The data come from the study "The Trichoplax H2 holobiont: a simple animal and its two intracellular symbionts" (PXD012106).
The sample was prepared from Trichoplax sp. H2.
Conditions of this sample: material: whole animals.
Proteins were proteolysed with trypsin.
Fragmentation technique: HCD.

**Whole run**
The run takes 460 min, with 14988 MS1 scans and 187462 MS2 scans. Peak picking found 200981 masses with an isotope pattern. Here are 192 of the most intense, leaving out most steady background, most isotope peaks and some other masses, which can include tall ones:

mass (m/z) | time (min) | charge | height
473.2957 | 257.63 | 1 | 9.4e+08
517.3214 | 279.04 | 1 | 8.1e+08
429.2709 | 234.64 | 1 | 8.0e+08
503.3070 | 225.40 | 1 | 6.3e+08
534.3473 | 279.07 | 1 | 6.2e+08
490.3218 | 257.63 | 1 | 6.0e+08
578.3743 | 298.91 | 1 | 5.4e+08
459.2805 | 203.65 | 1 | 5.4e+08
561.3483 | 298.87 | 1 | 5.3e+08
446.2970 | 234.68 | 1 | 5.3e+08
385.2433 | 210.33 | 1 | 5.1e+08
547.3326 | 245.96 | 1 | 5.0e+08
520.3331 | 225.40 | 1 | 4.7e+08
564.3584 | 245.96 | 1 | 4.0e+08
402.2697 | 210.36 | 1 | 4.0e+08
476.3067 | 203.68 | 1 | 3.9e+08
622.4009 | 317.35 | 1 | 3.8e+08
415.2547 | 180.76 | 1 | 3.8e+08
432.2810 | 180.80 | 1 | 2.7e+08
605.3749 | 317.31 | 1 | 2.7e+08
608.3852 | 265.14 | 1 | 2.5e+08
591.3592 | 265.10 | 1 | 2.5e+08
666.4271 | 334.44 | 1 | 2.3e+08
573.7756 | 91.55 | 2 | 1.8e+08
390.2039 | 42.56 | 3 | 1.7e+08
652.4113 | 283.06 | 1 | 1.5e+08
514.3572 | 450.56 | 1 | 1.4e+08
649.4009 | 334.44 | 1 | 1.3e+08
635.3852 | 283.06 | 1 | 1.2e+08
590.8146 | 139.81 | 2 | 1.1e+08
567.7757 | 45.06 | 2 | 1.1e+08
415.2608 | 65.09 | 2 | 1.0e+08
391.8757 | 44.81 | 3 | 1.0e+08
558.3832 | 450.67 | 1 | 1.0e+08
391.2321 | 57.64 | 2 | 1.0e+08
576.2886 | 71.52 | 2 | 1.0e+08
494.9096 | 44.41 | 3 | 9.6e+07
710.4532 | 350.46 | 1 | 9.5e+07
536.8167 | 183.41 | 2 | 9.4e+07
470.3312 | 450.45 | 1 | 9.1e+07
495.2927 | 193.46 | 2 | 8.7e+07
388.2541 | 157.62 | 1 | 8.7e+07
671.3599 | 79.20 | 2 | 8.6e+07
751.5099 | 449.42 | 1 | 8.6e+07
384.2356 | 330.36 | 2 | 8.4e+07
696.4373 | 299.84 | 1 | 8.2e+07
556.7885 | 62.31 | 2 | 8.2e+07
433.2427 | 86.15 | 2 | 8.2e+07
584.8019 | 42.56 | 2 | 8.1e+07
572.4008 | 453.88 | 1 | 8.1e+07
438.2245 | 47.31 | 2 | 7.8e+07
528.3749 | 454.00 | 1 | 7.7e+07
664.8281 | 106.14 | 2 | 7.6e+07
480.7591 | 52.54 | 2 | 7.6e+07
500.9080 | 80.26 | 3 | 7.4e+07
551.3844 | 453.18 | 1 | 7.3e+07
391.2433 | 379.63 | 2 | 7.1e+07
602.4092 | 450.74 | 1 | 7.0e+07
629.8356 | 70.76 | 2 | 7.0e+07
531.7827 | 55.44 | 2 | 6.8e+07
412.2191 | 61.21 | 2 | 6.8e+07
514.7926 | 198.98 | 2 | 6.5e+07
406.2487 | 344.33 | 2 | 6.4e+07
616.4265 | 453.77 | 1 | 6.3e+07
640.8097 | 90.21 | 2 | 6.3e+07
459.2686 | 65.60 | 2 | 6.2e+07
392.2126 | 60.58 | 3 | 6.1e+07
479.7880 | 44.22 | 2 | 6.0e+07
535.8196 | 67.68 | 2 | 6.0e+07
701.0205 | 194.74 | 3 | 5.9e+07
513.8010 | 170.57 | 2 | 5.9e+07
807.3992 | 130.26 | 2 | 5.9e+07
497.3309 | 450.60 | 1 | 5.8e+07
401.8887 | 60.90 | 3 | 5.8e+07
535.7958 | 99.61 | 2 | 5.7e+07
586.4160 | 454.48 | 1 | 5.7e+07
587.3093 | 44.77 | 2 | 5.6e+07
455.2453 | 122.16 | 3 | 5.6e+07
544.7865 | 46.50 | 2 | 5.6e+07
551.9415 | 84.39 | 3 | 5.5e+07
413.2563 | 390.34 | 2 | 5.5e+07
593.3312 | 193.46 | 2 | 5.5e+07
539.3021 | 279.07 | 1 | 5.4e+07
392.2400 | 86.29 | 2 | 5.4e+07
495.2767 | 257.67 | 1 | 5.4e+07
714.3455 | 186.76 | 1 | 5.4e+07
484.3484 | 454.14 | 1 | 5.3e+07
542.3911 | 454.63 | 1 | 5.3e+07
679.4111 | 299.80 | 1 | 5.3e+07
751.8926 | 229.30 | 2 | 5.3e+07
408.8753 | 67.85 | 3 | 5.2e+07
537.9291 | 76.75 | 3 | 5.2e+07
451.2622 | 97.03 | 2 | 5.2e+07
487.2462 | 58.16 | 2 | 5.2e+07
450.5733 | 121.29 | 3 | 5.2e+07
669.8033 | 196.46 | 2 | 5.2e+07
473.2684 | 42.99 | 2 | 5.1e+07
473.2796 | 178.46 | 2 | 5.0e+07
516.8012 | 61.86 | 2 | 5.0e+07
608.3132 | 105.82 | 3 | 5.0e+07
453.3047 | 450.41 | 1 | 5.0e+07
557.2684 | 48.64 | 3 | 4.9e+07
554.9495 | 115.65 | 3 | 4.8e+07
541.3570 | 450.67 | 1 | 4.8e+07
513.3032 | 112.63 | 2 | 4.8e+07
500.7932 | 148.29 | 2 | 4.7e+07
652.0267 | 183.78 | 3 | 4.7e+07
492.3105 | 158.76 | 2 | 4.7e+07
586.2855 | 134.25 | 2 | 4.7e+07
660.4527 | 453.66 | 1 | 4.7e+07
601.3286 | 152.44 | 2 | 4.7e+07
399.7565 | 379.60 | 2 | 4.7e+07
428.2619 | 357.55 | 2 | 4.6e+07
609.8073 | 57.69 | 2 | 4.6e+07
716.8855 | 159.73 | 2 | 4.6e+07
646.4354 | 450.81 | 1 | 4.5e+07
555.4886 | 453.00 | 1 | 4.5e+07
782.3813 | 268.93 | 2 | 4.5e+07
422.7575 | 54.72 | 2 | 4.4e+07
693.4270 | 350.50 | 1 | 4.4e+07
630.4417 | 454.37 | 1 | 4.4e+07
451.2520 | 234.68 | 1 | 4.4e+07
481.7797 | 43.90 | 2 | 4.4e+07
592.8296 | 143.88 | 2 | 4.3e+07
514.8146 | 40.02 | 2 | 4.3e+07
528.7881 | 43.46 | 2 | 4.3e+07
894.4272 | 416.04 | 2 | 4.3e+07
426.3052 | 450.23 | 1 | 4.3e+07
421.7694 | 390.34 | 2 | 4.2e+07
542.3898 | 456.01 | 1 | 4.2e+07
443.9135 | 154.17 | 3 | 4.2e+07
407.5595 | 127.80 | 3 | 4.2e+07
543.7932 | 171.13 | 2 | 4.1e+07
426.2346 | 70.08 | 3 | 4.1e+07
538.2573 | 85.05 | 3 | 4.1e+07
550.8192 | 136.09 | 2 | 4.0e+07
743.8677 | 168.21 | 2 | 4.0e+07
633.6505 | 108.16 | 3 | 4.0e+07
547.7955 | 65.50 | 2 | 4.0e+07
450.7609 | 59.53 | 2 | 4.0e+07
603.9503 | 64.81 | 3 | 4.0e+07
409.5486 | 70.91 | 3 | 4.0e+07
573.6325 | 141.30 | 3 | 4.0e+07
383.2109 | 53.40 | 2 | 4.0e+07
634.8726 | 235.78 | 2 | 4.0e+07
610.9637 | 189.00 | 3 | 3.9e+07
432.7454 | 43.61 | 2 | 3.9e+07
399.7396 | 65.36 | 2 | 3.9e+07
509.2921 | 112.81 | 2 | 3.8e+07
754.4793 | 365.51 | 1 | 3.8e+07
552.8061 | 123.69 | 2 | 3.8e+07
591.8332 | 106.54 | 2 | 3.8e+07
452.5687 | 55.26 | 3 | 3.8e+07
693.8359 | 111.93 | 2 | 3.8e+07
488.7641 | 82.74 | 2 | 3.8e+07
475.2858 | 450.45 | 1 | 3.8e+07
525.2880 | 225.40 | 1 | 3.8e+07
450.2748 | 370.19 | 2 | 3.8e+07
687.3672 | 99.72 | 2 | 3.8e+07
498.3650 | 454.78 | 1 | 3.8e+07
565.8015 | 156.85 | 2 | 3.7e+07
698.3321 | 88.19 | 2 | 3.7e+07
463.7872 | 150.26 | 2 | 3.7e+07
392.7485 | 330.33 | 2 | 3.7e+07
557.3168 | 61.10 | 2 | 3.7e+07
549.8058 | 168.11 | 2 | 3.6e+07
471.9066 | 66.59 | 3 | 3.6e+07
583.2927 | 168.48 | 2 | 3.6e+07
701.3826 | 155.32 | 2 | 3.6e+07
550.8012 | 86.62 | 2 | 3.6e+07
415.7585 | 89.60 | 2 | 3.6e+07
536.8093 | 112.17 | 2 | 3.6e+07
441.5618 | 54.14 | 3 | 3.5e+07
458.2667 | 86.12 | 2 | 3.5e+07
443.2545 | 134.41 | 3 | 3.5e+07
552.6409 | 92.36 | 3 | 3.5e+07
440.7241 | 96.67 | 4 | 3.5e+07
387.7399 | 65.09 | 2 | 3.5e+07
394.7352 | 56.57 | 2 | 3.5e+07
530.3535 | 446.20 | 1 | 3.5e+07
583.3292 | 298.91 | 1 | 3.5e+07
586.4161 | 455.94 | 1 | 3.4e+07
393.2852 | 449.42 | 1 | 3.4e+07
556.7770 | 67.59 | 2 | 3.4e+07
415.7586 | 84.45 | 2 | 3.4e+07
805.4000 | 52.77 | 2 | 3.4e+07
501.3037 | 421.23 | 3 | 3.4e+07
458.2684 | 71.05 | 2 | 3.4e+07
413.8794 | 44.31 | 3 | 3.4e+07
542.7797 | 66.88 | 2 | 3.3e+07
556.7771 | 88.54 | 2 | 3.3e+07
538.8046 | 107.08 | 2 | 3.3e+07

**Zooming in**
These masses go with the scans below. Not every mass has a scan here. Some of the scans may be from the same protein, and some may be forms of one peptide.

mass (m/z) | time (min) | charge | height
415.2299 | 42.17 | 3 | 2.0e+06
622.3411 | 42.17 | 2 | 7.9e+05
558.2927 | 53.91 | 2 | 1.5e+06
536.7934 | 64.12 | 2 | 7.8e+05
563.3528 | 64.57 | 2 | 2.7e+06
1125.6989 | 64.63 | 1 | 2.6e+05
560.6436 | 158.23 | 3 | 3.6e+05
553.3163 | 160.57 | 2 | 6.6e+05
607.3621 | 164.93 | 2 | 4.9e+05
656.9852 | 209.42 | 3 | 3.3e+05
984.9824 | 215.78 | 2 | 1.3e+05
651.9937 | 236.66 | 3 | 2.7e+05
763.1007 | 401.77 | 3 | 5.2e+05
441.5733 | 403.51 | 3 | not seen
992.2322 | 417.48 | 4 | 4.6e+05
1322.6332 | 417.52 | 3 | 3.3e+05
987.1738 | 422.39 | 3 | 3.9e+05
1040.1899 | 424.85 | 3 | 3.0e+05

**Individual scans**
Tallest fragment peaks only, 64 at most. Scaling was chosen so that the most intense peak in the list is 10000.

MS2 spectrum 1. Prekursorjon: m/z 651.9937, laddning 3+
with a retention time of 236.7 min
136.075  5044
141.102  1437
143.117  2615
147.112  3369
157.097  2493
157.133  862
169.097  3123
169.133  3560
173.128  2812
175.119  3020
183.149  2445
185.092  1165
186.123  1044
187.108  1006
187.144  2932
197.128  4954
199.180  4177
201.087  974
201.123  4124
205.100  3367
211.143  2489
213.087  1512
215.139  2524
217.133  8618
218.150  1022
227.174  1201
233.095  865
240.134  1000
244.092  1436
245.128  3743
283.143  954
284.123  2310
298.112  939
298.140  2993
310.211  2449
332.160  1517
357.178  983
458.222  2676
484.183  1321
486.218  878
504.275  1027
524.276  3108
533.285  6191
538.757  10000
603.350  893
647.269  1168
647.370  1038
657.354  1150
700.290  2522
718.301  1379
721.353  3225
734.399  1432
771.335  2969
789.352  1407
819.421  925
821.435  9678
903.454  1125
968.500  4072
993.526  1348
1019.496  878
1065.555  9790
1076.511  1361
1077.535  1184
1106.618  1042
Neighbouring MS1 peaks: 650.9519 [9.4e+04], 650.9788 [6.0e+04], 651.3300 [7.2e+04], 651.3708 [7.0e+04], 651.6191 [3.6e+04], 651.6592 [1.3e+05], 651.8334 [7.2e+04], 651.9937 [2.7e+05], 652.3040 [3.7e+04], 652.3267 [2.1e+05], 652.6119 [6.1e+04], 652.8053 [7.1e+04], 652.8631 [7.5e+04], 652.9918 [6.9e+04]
Putative peptide: TMAEDVAAVPFSSGTTGLAK isolated at M+1 (99%)
From: Luciferin 4-monooxygenase (TRIADDRAFT_56240, B3RXK3, Trichoplax adhaerens)
Ion assignments: {"147.112": "y1", "201.123": "y2-NH3", "205.100": "a2", "218.150": "y2", "233.095": "b2", "332.160": "internal PFS", "357.178": "internal DVAA", "524.276": "y11-H2O++", "533.285": "y11++", "647.269": "b6", "647.370": "y7", "700.290": "b7-H2O", "718.301": "b7", "734.399": "y8", "771.335": "b8-H2O", "789.352": "b8", "821.435": "y9", "968.500": "y10", "1065.555": "y11"}

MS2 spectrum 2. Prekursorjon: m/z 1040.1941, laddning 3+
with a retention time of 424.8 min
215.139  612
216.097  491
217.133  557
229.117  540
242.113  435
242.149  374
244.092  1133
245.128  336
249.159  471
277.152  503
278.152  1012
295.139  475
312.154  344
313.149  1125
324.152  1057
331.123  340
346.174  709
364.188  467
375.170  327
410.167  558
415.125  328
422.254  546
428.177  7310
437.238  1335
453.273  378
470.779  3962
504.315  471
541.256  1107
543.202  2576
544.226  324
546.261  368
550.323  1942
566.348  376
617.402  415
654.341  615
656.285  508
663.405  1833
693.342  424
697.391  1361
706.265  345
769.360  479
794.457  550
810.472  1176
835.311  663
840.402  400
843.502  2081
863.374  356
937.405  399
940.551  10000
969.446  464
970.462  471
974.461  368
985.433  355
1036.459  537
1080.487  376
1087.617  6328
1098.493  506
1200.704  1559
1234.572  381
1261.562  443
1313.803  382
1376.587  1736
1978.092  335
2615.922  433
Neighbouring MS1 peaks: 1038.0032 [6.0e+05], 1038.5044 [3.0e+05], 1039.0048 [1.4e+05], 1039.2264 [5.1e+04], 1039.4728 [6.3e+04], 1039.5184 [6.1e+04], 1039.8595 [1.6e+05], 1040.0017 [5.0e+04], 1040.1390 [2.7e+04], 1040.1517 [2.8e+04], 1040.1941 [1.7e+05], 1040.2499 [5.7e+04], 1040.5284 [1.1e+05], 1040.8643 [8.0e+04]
Putative peptide: LYSLSEFEEYDPSQDLIFPPELLIMK isolated at M+2 (90%)
From: xanthine dehydrogenase (TRIADDRAFT_26553, B3S0Q8, Trichoplax adhaerens)
Ion assignments: {"216.097": "internal SQ", "217.133": "internal FP-CO", "229.117": "internal DL", "244.092": "internal QD", "245.128": "internal FP", "249.159": "a2", "277.152": "b2", "278.152": "y2", "295.139": "internal PSQ-H2O", "313.149": "internal PSQ", "324.152": "internal PPE", "331.123": "internal SQD", "346.174": "b3-H2O", "364.188": "b3", "422.254": "y7++", "428.177": "internal DPSQ", "437.238": "internal PPEL", "453.273": "internal PELL", "470.779": "y8++", "504.315": "y4", "541.256": "internal PSQDL", "550.323": "internal PPELL", "617.402": "y5", "654.341": "internal PSQDLI", "663.405": "internal PPELLI", "693.342": "b6", "697.391": "internal PELLIM", "840.402": "b7", "843.502": "y7", "940.551": "y8", "969.446": "b8", "1080.487": "b9-H2O", "1087.617": "y9", "1098.493": "b9", "1200.704": "y10", "1261.562": "b10", "1313.803": "y11", "1376.587": "b11"}

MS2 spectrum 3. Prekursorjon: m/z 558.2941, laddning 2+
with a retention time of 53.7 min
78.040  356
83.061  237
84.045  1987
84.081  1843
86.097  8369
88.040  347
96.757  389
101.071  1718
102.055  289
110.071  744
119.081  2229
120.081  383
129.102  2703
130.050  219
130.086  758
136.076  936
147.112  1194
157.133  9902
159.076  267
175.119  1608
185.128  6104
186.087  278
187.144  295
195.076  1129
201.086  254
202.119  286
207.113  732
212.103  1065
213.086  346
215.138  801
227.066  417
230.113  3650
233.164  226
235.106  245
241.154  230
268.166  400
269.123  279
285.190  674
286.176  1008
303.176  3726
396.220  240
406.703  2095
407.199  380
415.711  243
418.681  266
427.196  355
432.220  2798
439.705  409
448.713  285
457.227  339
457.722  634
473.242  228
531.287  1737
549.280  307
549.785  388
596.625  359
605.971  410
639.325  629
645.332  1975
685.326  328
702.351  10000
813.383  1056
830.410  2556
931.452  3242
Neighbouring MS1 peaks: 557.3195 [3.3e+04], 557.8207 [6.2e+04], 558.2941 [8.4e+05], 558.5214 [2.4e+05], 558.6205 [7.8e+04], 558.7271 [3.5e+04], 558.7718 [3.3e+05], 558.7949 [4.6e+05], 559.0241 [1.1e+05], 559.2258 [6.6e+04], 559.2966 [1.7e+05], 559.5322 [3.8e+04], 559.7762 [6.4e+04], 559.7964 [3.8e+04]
Putative peptide: ALTQGNVEGAR (99%)
From: Uncharacterized protein (TRIADDRAFT_63571, B3RJD6, Trichoplax adhaerens)
Ion assignments: {"84.045": "imm(E-H2O)", "86.097": "imm(L/I)", "101.071": "imm(Q)", "102.055": "imm(E)", "157.133": "a2", "175.119": "y1", "185.128": "b2", "186.087": "internal QG", "187.144": "internal LT-CO", "202.119": "internal TQ-CO", "212.103": "internal TQ-H2O", "215.138": "internal LT", "230.113": "internal TQ", "268.166": "b3-H2O", "286.176": "b3", "303.176": "y3", "396.220": "b4-H2O", "406.703": "y8-H2O++", "407.199": "y8-NH3++", "415.711": "y8++", "432.220": "y4", "457.227": "y9-H2O++", "457.722": "y9-NH3++", "531.287": "y5", "549.785": "precursor-NH3++", "645.332": "y6", "685.326": "y7-NH3", "702.351": "y7", "813.383": "y8-NH3", "830.410": "y8", "931.452": "y9"}

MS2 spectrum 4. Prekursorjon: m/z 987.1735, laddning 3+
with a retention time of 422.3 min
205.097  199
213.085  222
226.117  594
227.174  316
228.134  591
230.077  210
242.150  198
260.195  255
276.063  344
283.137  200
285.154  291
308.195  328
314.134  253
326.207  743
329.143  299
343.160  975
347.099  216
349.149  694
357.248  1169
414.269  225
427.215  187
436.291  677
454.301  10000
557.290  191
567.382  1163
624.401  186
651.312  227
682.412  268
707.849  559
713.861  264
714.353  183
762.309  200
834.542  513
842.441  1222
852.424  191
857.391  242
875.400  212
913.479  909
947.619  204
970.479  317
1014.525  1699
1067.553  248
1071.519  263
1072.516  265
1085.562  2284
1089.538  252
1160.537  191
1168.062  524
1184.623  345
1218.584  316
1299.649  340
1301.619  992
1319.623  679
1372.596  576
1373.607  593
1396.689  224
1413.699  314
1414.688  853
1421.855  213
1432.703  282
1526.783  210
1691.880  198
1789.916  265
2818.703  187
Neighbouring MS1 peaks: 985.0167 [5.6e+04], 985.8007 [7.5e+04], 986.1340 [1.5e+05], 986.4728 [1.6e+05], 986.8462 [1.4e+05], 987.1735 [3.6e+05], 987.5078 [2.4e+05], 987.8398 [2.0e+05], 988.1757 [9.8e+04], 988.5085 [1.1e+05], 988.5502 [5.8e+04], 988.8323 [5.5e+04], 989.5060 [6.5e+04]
Putative peptide: GFGSPQGMLLTETILNDVATAC(cam)DLPPLK isolated at M+1 (98%)
From: xanthine dehydrogenase (TRIADDRAFT_26553, B3S0Q8, Trichoplax adhaerens)
Ion assignments: {"205.097": "b2", "226.117": "internal PQ", "227.174": "internal LL", "228.134": "internal LN", "230.077": "internal ND", "260.195": "y2", "276.063": "internal C(cam)D", "283.137": "internal PQG", "308.195": "internal LPP", "329.143": "internal NDV", "343.160": "internal LND", "347.099": "internal AC(cam)D", "349.149": "b4", "357.248": "y3", "436.291": "y4-H2O", "454.301": "y4", "567.382": "y5", "682.412": "y6", "842.441": "y7", "857.391": "b9-H2O", "875.400": "b9", "913.479": "y8", "970.479": "b10-H2O", "1014.525": "y9", "1067.553": "y10-H2O", "1071.519": "b11-H2O", "1072.516": "b11-NH3", "1085.562": "y10", "1089.538": "b11", "1184.623": "y11", "1218.584": "b12", "1299.649": "y12", "1301.619": "b13-H2O", "1319.623": "b13", "1396.689": "y13-NH3", "1413.699": "y13", "1414.688": "b14-H2O", "1432.703": "b14", "1526.783": "y14"}

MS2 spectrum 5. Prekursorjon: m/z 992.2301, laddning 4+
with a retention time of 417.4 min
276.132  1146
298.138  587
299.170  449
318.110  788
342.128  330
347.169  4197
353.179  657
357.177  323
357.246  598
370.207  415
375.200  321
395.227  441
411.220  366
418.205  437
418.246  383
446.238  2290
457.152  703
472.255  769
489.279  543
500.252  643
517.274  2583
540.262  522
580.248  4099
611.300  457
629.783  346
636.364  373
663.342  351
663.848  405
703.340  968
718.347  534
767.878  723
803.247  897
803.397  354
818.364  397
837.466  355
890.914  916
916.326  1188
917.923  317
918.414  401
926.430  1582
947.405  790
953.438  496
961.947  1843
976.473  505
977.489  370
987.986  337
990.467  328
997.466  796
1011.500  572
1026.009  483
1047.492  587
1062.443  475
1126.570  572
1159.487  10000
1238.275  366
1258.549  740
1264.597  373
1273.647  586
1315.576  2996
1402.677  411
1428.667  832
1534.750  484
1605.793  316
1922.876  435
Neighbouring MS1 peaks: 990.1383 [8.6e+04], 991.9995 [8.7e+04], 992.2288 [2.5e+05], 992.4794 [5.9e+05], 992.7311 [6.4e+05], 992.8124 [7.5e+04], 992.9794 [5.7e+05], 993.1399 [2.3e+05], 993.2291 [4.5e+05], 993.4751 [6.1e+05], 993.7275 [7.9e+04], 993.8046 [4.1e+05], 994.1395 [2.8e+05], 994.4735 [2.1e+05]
Putative peptide: AFQVAPAELEALLMTHDNVMDAAVIGVPDEDC(cam)GELPK (90%)
From: Luciferin 4-monooxygenase (TRIADDRAFT_56240, B3RXK3, Trichoplax adhaerens)
Ion assignments: {"276.132": "internal FQ", "298.138": "internal PAE", "299.170": "internal QVA", "318.110": "internal MDA", "342.128": "internal PDE", "347.169": "b3", "357.177": "internal DAAV", "357.246": "y3", "375.200": "internal FQV", "411.220": "internal PAEL", "446.238": "b4", "457.152": "internal PDED", "489.279": "a5", "500.252": "b5-NH3", "517.274": "b5", "540.262": "internal PAELE", "580.248": "y10++", "611.300": "internal PAELEA", "629.783": "y11++", "703.340": "y6", "818.364": "y7", "947.405": "y8", "976.473": "b18++", "1026.009": "b19++", "1062.443": "y9", "1159.487": "y10", "1258.549": "y11", "1315.576": "y12", "1428.667": "y13"}

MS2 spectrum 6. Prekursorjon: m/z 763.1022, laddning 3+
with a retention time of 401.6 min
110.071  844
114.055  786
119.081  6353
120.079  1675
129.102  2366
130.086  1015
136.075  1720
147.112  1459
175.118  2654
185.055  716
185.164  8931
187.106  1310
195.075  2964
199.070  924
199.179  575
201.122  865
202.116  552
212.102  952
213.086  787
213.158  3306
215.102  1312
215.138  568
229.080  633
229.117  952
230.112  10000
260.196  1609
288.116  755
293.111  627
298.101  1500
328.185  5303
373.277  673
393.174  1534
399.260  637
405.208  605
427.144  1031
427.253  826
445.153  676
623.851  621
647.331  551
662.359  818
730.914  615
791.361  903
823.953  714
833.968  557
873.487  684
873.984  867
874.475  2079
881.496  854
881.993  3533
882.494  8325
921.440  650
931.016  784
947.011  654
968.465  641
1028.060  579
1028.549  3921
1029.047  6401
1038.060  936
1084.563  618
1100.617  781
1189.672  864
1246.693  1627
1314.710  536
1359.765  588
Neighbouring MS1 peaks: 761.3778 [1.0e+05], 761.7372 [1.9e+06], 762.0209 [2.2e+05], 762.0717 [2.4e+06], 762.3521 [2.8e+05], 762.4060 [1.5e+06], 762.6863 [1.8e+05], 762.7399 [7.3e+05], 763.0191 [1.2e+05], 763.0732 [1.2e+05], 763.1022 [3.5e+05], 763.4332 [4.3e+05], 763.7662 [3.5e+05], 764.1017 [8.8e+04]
Putative peptide: VIDVLTGETLGPYKEGEILLK (90%)
From: Luciferin 4-monooxygenase (TRIADDRAFT_56240, B3RXK3, Trichoplax adhaerens)
Ion assignments: {"129.102": "y1-H2O", "130.086": "y1-NH3", "136.075": "imm(Y)", "147.112": "y1", "185.164": "a2", "213.158": "b2", "260.196": "y2", "288.116": "internal TGE", "328.185": "b3", "373.277": "y3", "399.260": "a4", "427.253": "b4", "623.851": "y11++", "730.914": "y13++", "823.953": "y15++", "874.475": "y16++", "931.016": "y17++", "1029.047": "y19-H2O++", "1038.060": "y19++", "1189.672": "y10", "1246.693": "y11", "1359.765": "y12"}

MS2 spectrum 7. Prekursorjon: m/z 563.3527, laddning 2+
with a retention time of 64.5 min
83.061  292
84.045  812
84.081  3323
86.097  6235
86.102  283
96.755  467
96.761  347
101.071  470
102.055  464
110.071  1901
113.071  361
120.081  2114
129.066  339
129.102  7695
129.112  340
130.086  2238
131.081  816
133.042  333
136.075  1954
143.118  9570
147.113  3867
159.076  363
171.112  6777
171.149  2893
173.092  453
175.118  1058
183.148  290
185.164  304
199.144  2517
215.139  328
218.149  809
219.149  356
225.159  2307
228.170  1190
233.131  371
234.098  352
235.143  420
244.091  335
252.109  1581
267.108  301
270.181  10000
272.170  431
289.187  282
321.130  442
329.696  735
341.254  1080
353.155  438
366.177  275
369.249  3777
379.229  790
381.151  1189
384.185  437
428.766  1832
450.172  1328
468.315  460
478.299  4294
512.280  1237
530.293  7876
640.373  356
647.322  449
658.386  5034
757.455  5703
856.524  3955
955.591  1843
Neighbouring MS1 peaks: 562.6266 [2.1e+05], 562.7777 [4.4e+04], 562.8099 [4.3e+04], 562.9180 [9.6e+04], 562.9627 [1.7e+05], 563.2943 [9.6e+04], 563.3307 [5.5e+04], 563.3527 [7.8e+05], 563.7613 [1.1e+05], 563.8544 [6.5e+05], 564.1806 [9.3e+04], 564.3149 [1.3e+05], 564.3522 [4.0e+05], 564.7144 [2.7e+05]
Putative peptide: GIVVVKPGASAK (99%)
From: Luciferin 4-monooxygenase (TRIADDRAFT_56240, B3RXK3, Trichoplax adhaerens)
Ion assignments: {"84.081": "imm(K-NH3)", "86.097": "imm(L/I)", "101.071": "internal GA-CO", "129.066": "internal GA", "129.102": "y1-H2O", "130.086": "y1-NH3", "131.081": "internal AS-CO", "143.118": "a2", "147.113": "y1", "159.076": "internal AS", "171.112": "b2", "171.149": "internal VV-CO", "199.144": "internal VV", "218.149": "y2", "228.170": "internal VK", "270.181": "b3", "329.696": "y7++", "341.254": "a4", "369.249": "b4", "379.229": "y8++", "384.185": "internal PGASA", "428.766": "y9++", "468.315": "b5", "478.299": "y10++", "512.280": "y6-H2O", "530.293": "y6", "640.373": "y7-H2O", "658.386": "y7", "757.455": "y8", "856.524": "y9", "955.591": "y10"}

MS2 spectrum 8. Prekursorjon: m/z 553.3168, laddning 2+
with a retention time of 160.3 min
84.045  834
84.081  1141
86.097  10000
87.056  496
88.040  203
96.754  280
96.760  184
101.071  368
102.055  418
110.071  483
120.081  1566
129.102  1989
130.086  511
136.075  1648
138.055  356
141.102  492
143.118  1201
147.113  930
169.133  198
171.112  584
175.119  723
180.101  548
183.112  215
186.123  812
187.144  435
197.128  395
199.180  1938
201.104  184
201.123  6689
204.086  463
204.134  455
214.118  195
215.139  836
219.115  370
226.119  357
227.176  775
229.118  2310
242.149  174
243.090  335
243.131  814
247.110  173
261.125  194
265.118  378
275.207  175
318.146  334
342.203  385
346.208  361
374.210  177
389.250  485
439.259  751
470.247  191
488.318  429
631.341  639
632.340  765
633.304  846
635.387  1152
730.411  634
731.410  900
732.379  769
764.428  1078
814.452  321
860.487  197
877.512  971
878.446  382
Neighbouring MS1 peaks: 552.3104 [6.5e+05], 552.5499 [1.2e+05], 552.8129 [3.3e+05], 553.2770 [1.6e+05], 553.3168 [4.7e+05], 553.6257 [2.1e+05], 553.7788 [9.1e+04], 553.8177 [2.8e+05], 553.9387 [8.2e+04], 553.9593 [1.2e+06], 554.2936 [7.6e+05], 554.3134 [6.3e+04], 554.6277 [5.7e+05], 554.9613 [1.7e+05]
Putative peptide: DILEFVNKK (99%)
From: Luciferin 4-monooxygenase (TRIADDRAFT_56240, B3RXK3, Trichoplax adhaerens)
Ion assignments: {"84.045": "imm(E-H2O)", "84.081": "imm(K-NH3)", "86.097": "imm(L/I)", "87.056": "imm(N)", "88.040": "a1", "102.055": "imm(E)", "120.081": "imm(F)", "129.102": "y1-H2O", "130.086": "y1-NH3", "147.113": "y1", "186.123": "internal VN-CO", "199.180": "internal IL-CO", "201.123": "a2", "214.118": "internal VN", "227.176": "internal IL", "229.118": "b2", "275.207": "y2", "342.203": "b3", "389.250": "y3", "439.259": "y7++", "488.318": "y4", "635.387": "y5", "764.428": "y6", "860.487": "y7-NH3", "877.512": "y7"}

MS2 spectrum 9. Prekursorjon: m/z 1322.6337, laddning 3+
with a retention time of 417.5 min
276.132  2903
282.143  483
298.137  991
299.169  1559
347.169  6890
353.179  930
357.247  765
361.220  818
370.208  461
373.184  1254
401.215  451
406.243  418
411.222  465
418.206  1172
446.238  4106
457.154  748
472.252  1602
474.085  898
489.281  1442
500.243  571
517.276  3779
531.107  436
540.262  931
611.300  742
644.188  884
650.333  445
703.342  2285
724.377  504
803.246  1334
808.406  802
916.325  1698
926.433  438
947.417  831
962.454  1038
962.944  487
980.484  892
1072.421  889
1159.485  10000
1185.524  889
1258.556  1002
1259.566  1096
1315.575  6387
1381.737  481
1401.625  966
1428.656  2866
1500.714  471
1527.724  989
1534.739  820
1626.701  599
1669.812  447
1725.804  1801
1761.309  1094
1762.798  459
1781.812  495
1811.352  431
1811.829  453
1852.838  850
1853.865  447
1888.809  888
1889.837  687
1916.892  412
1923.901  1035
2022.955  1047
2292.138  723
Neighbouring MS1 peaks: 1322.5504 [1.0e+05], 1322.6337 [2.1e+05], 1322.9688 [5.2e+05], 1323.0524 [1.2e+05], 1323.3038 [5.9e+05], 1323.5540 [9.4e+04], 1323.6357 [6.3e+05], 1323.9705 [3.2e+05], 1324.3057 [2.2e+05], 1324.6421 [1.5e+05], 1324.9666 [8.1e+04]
The same neutral mass as scan 5, in a different charge state and at about the same time. Shared peaks include that scan's b5, y3, y6, y8, y10, y11, y12 and y13.
Putative peptide: AFQVAPAELEALLMTHDNVMDAAVIGVPDEDC(cam)GELPK (90%)
From: Luciferin 4-monooxygenase (TRIADDRAFT_56240, B3RXK3, Trichoplax adhaerens)
Ion assignments: {"276.132": "internal FQ", "298.137": "internal PAE", "299.169": "internal QVA", "347.169": "b3", "357.247": "y3", "411.222": "internal PAEL", "446.238": "b4", "457.154": "internal PDED", "489.281": "a5", "500.243": "b5-NH3", "517.276": "b5", "540.262": "internal PAELE", "611.300": "internal PAELEA", "703.342": "y6", "947.417": "y8", "1159.485": "y10", "1258.556": "y11", "1259.566": "y11 M+1", "1315.575": "y12", "1428.656": "y13", "1527.724": "y14", "1669.812": "y16", "1852.838": "b35-H2O++"}

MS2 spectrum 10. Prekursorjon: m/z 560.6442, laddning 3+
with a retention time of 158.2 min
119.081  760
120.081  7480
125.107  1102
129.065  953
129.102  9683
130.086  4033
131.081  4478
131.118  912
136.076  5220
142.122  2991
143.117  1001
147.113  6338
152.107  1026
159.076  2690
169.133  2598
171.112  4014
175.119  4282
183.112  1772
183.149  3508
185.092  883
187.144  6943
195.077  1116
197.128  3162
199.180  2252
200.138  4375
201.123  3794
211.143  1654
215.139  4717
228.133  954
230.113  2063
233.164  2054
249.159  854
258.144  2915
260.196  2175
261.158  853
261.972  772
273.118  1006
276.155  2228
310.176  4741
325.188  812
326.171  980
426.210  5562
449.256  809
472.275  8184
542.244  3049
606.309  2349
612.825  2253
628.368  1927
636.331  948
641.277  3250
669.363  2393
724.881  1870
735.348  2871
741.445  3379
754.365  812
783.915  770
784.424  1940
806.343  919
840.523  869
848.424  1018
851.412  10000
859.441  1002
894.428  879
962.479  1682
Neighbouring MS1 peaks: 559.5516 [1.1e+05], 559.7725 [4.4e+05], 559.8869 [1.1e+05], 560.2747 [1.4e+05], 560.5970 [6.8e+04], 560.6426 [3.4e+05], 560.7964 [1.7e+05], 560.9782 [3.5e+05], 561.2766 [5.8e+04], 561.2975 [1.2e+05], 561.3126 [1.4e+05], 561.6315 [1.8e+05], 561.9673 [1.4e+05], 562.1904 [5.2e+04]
Putative peptide: LTQIC(cam)SHVLGVPVEK (99%)
From: xanthine dehydrogenase (TRIADDRAFT_26553, B3S0Q8, Trichoplax adhaerens)
Ion assignments: {"129.102": "y1-H2O", "130.086": "y1-NH3", "147.113": "y1", "187.144": "a2", "197.128": "b2-H2O", "215.139": "b2", "228.133": "y4-NH3++", "258.144": "y2-H2O", "276.155": "y2", "325.188": "b3-H2O", "326.171": "b3-NH3", "472.275": "y4", "612.825": "y11++", "628.368": "y6", "669.363": "y12++", "724.881": "y13-NH3++", "741.445": "y7", "783.915": "y14++", "840.523": "y8"}

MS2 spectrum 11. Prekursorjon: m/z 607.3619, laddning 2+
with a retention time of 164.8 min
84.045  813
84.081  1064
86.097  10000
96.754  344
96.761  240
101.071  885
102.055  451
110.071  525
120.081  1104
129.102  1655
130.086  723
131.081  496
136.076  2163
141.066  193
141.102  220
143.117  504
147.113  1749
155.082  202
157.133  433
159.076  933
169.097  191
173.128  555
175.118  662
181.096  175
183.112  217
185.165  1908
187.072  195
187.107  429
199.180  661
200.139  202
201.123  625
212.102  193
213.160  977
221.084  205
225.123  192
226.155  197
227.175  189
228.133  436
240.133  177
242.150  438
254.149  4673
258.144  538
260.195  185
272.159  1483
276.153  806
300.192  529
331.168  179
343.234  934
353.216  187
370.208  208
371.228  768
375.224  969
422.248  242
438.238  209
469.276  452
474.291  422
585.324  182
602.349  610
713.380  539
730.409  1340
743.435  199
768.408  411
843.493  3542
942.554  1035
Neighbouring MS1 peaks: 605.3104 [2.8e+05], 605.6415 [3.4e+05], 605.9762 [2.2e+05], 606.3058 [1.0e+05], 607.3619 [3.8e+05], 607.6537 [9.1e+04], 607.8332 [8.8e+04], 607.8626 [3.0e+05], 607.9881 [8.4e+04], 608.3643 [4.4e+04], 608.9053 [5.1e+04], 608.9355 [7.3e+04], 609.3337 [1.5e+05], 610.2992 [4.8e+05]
Putative peptide: ASLVLQQVVEK (99%)
From: xanthine dehydrogenase (TRIADDRAFT_26553, B3S0Q8, Trichoplax adhaerens)
Ion assignments: {"84.045": "imm(E-H2O)", "84.081": "imm(K-NH3)", "86.097": "imm(L/I)", "101.071": "imm(Q)", "102.055": "imm(E)", "129.102": "y1-H2O", "130.086": "y1-NH3", "131.081": "a2", "141.066": "b2-H2O", "147.113": "y1", "159.076": "b2", "173.128": "internal SL-CO", "183.112": "internal SL-H2O", "185.165": "internal LV-CO", "200.139": "internal QV-CO", "201.123": "internal SL", "213.160": "internal LV", "228.133": "internal QV", "242.150": "internal LQ", "254.149": "b3-H2O", "258.144": "y2-H2O", "272.159": "b3", "276.153": "y2", "300.192": "internal SLV", "343.234": "a4", "353.216": "b4-H2O", "370.208": "internal LQQ", "371.228": "b4", "375.224": "y3", "422.248": "y7++", "469.276": "internal VLQQ", "474.291": "y4", "585.324": "y5-NH3", "602.349": "y5", "713.380": "y6-NH3", "730.409": "y6", "843.493": "y7", "942.554": "y8"}

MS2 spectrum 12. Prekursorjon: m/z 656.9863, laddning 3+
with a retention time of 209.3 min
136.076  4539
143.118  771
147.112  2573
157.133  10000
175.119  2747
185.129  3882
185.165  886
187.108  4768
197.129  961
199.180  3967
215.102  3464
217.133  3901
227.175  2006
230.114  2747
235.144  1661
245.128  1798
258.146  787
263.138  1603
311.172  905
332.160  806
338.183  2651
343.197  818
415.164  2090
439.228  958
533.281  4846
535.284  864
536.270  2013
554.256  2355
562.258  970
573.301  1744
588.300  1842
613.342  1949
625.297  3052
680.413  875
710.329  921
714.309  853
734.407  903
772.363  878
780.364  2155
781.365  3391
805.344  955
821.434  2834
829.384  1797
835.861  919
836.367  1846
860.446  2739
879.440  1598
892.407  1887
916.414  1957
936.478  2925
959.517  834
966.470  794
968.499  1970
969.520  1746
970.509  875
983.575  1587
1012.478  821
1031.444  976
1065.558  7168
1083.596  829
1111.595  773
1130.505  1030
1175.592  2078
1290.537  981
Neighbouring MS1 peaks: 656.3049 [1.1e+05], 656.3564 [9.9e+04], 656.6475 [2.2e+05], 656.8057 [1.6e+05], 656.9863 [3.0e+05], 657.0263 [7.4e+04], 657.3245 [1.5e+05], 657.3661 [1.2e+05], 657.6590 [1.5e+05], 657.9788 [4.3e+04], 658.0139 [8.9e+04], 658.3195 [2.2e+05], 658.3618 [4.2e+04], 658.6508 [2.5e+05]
Putative peptide: TM(ox)AEDVAAVPFSSGTTGLAK (90%)
From: Luciferin 4-monooxygenase (TRIADDRAFT_56240, B3RXK3, Trichoplax adhaerens)
Ion assignments: {"147.112": "y1", "533.281": "y11++", "734.407": "y8", "805.344": "b8", "821.434": "y9", "968.499": "y10", "1065.558": "y11", "1130.505": "b11-H2O"}

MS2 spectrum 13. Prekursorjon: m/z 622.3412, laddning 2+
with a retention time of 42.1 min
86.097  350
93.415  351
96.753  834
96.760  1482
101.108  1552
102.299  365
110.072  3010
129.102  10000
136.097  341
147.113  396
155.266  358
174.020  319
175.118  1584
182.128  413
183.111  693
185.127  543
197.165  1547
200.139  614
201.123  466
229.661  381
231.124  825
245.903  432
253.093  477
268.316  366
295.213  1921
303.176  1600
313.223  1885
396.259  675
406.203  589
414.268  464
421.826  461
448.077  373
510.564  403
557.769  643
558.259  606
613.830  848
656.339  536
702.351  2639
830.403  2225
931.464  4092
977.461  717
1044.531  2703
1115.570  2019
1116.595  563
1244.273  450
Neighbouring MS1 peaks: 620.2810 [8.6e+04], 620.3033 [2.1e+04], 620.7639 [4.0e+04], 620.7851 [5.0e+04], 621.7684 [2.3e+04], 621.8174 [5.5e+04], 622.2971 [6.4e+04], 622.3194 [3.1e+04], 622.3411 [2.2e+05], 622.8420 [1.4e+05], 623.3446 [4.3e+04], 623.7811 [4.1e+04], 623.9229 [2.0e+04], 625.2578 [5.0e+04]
Compared with scan 3, the neutral mass is about 128.09 Da heavier. Recurring here: scan 3's y1, y3, y7, y8 and y9. Shifted by that mass: scan 3's b2 to 313.223 (b3 here), b3 to 414.268 (b4 here).
Putative peptide: KALTQGNVEGAR (99%)
From: Uncharacterized protein (TRIADDRAFT_63571, B3RJD6, Trichoplax adhaerens)
Ion assignments: {"86.097": "imm(L/I)", "101.108": "a1", "175.118": "y1", "182.128": "b2-H2O", "183.111": "b2-NH3", "185.127": "internal AL", "200.139": "b2", "295.213": "b3-H2O", "303.176": "y3", "313.223": "b3", "396.259": "b4-H2O", "414.268": "b4", "613.830": "precursor-NH3++", "702.351": "y7", "830.403": "y8", "931.464": "y9", "1044.531": "y10", "1115.570": "y11"}

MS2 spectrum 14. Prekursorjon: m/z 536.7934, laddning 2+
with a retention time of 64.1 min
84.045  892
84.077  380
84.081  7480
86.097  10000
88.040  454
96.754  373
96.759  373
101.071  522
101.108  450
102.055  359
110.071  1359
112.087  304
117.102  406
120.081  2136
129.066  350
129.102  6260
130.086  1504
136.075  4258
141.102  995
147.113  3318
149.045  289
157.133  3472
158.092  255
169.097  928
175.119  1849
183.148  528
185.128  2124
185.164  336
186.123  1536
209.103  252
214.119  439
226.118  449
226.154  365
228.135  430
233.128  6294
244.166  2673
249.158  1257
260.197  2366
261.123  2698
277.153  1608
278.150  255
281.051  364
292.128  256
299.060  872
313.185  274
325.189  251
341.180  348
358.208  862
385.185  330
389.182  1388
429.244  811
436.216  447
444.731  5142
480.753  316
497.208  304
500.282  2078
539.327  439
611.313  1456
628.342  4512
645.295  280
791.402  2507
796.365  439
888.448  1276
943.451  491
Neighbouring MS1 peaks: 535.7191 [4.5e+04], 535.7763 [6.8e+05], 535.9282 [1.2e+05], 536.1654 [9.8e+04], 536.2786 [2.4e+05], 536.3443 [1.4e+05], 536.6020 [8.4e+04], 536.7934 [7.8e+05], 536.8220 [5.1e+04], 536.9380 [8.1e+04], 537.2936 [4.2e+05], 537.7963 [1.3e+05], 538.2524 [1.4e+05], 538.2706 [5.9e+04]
Putative peptide: IAPYQAANPK (99%)
From: xanthine dehydrogenase (TRIADDRAFT_26553, B3S0Q8, Trichoplax adhaerens)
Ion assignments: {"84.045": "imm(Q-NH3)", "84.081": "imm(K-NH3)", "86.097": "imm(L/I)", "101.071": "imm(Q)", "101.108": "imm(K)", "129.102": "y1-H2O", "130.086": "y1-NH3", "136.075": "imm(Y)", "141.102": "internal AP-CO", "147.113": "y1", "157.133": "a2", "169.097": "internal AP", "185.128": "b2", "226.154": "y2-H2O", "233.128": "internal PY-CO", "244.166": "y2", "261.123": "internal PY", "292.128": "internal YQ", "341.180": "y3-NH3", "358.208": "y3", "385.185": "internal QAAN", "389.182": "internal PYQ", "429.244": "y4", "436.216": "y8-NH3++", "444.731": "y8++", "500.282": "y5", "611.313": "y6-NH3", "628.342": "y6", "645.295": "internal PYQAAN", "791.402": "y7", "888.448": "y8"}

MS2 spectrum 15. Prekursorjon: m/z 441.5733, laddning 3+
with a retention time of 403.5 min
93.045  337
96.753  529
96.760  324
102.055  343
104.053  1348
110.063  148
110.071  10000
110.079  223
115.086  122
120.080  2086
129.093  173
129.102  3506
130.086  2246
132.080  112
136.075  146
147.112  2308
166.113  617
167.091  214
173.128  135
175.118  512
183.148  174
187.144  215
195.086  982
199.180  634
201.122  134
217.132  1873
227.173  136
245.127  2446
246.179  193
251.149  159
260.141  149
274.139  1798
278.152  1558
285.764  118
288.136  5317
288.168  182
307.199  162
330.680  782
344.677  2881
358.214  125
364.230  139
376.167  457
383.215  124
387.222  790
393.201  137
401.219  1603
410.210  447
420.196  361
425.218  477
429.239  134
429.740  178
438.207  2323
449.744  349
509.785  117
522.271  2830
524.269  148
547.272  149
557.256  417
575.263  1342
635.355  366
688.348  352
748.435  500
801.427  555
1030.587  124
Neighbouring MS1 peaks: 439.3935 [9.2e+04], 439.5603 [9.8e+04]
Putative peptide: HGSVGHLIPFMK (99%)
From: Luciferin 4-monooxygenase (TRIADDRAFT_56240, B3RXK3, Trichoplax adhaerens)
Ion assignments: {"104.053": "imm(M)", "110.071": "imm(H)", "120.080": "imm(F)", "129.102": "y1-H2O", "130.086": "y1-NH3", "147.112": "y1", "167.091": "a2", "195.086": "b2", "199.180": "internal LI-CO", "217.132": "internal PF-CO", "227.173": "internal LI", "245.127": "internal PF", "251.149": "internal HL", "260.141": "y2-H2O", "278.152": "y2", "288.136": "b6++", "344.677": "b7++", "364.230": "internal HLI", "376.167": "internal PFM", "401.219": "b8++", "410.210": "a5", "420.196": "b5-H2O", "425.218": "y3", "438.207": "b5", "449.744": "b9++", "522.271": "y4", "547.272": "a6", "557.256": "b6-H2O", "575.263": "b6", "635.355": "y5", "688.348": "b7", "748.435": "y6", "801.427": "b8"}

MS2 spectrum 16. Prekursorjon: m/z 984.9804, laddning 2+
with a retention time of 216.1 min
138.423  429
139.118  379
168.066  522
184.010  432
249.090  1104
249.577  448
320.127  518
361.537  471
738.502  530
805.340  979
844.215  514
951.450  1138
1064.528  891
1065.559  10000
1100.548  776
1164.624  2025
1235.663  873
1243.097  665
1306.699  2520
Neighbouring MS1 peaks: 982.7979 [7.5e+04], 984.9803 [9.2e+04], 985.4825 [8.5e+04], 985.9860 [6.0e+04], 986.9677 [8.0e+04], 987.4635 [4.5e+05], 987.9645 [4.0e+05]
Putative peptide: TM(ox)AEDVAAVPFSSGTTGLAK (90%)
From: Luciferin 4-monooxygenase (TRIADDRAFT_56240, B3RXK3, Trichoplax adhaerens)
Ion assignments: {"249.090": "b2", "320.127": "b3", "805.340": "b8", "1065.559": "y11", "1164.624": "y12", "1235.663": "y13", "1306.699": "y14"}

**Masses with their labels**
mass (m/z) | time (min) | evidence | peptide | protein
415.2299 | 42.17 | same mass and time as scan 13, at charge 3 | KALTQGNVEGAR | Uncharacterized protein (B3RJD6)
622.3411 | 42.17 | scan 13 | KALTQGNVEGAR | Uncharacterized protein (B3RJD6)
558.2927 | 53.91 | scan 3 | ALTQGNVEGAR | Uncharacterized protein (B3RJD6)
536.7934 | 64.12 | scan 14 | IAPYQAANPK | xanthine dehydrogenase (B3S0Q8)
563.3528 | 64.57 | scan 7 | GIVVVKPGASAK | Luciferin 4-monooxygenase (B3RXK3)
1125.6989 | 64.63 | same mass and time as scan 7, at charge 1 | GIVVVKPGASAK | Luciferin 4-monooxygenase (B3RXK3)
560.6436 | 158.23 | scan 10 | LTQIC(cam)SHVLGVPVEK | xanthine dehydrogenase (B3S0Q8)
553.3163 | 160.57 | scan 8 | DILEFVNKK | Luciferin 4-monooxygenase (B3RXK3)
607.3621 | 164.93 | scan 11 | ASLVLQQVVEK | xanthine dehydrogenase (B3S0Q8)
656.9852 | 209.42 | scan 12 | TM(ox)AEDVAAVPFSSGTTGLAK | Luciferin 4-monooxygenase (B3RXK3)
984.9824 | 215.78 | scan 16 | TM(ox)AEDVAAVPFSSGTTGLAK | Luciferin 4-monooxygenase (B3RXK3)
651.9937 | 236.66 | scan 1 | TMAEDVAAVPFSSGTTGLAK isolated at M+1 | Luciferin 4-monooxygenase (B3RXK3)
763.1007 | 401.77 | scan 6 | VIDVLTGETLGPYKEGEILLK | Luciferin 4-monooxygenase (B3RXK3)
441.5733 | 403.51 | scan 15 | HGSVGHLIPFMK | Luciferin 4-monooxygenase (B3RXK3)
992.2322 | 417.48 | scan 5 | AFQVAPAELEALLMTHDNVMDAAVIGVPDEDC(cam)GELPK | Luciferin 4-monooxygenase (B3RXK3)
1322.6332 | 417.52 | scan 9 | AFQVAPAELEALLMTHDNVMDAAVIGVPDEDC(cam)GELPK | Luciferin 4-monooxygenase (B3RXK3)
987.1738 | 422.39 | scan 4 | GFGSPQGMLLTETILNDVATAC(cam)DLPPLK isolated at M+1 | xanthine dehydrogenase (B3S0Q8)
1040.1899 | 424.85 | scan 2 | LYSLSEFEEYDPSQDLIFPPELLIMK isolated at M+2 | xanthine dehydrogenase (B3S0Q8)

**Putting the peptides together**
- Scans 1, 5, 6, 7, 8, 9, 12, 15 and 16: 6 peptides of Luciferin 4-monooxygenase (TRIADDRAFT_56240, B3RXK3, Trichoplax adhaerens). These scans cover residues 165-184, 336-347, 350-370 and 423-480 of its 522 residues.
- Scans 2, 4, 10, 11 and 14: 5 peptides of xanthine dehydrogenase (TRIADDRAFT_26553, B3S0Q8, Trichoplax adhaerens). These scans cover residues 169-194, 903-930, 955-965, 1037-1051 and 1092-1101 of its 1316 residues.
- Scans 3 and 13: 2 peptides of Uncharacterized protein (TRIADDRAFT_63571, B3RJD6, Trichoplax adhaerens). These scans cover residues 35-46 of its 197 residues.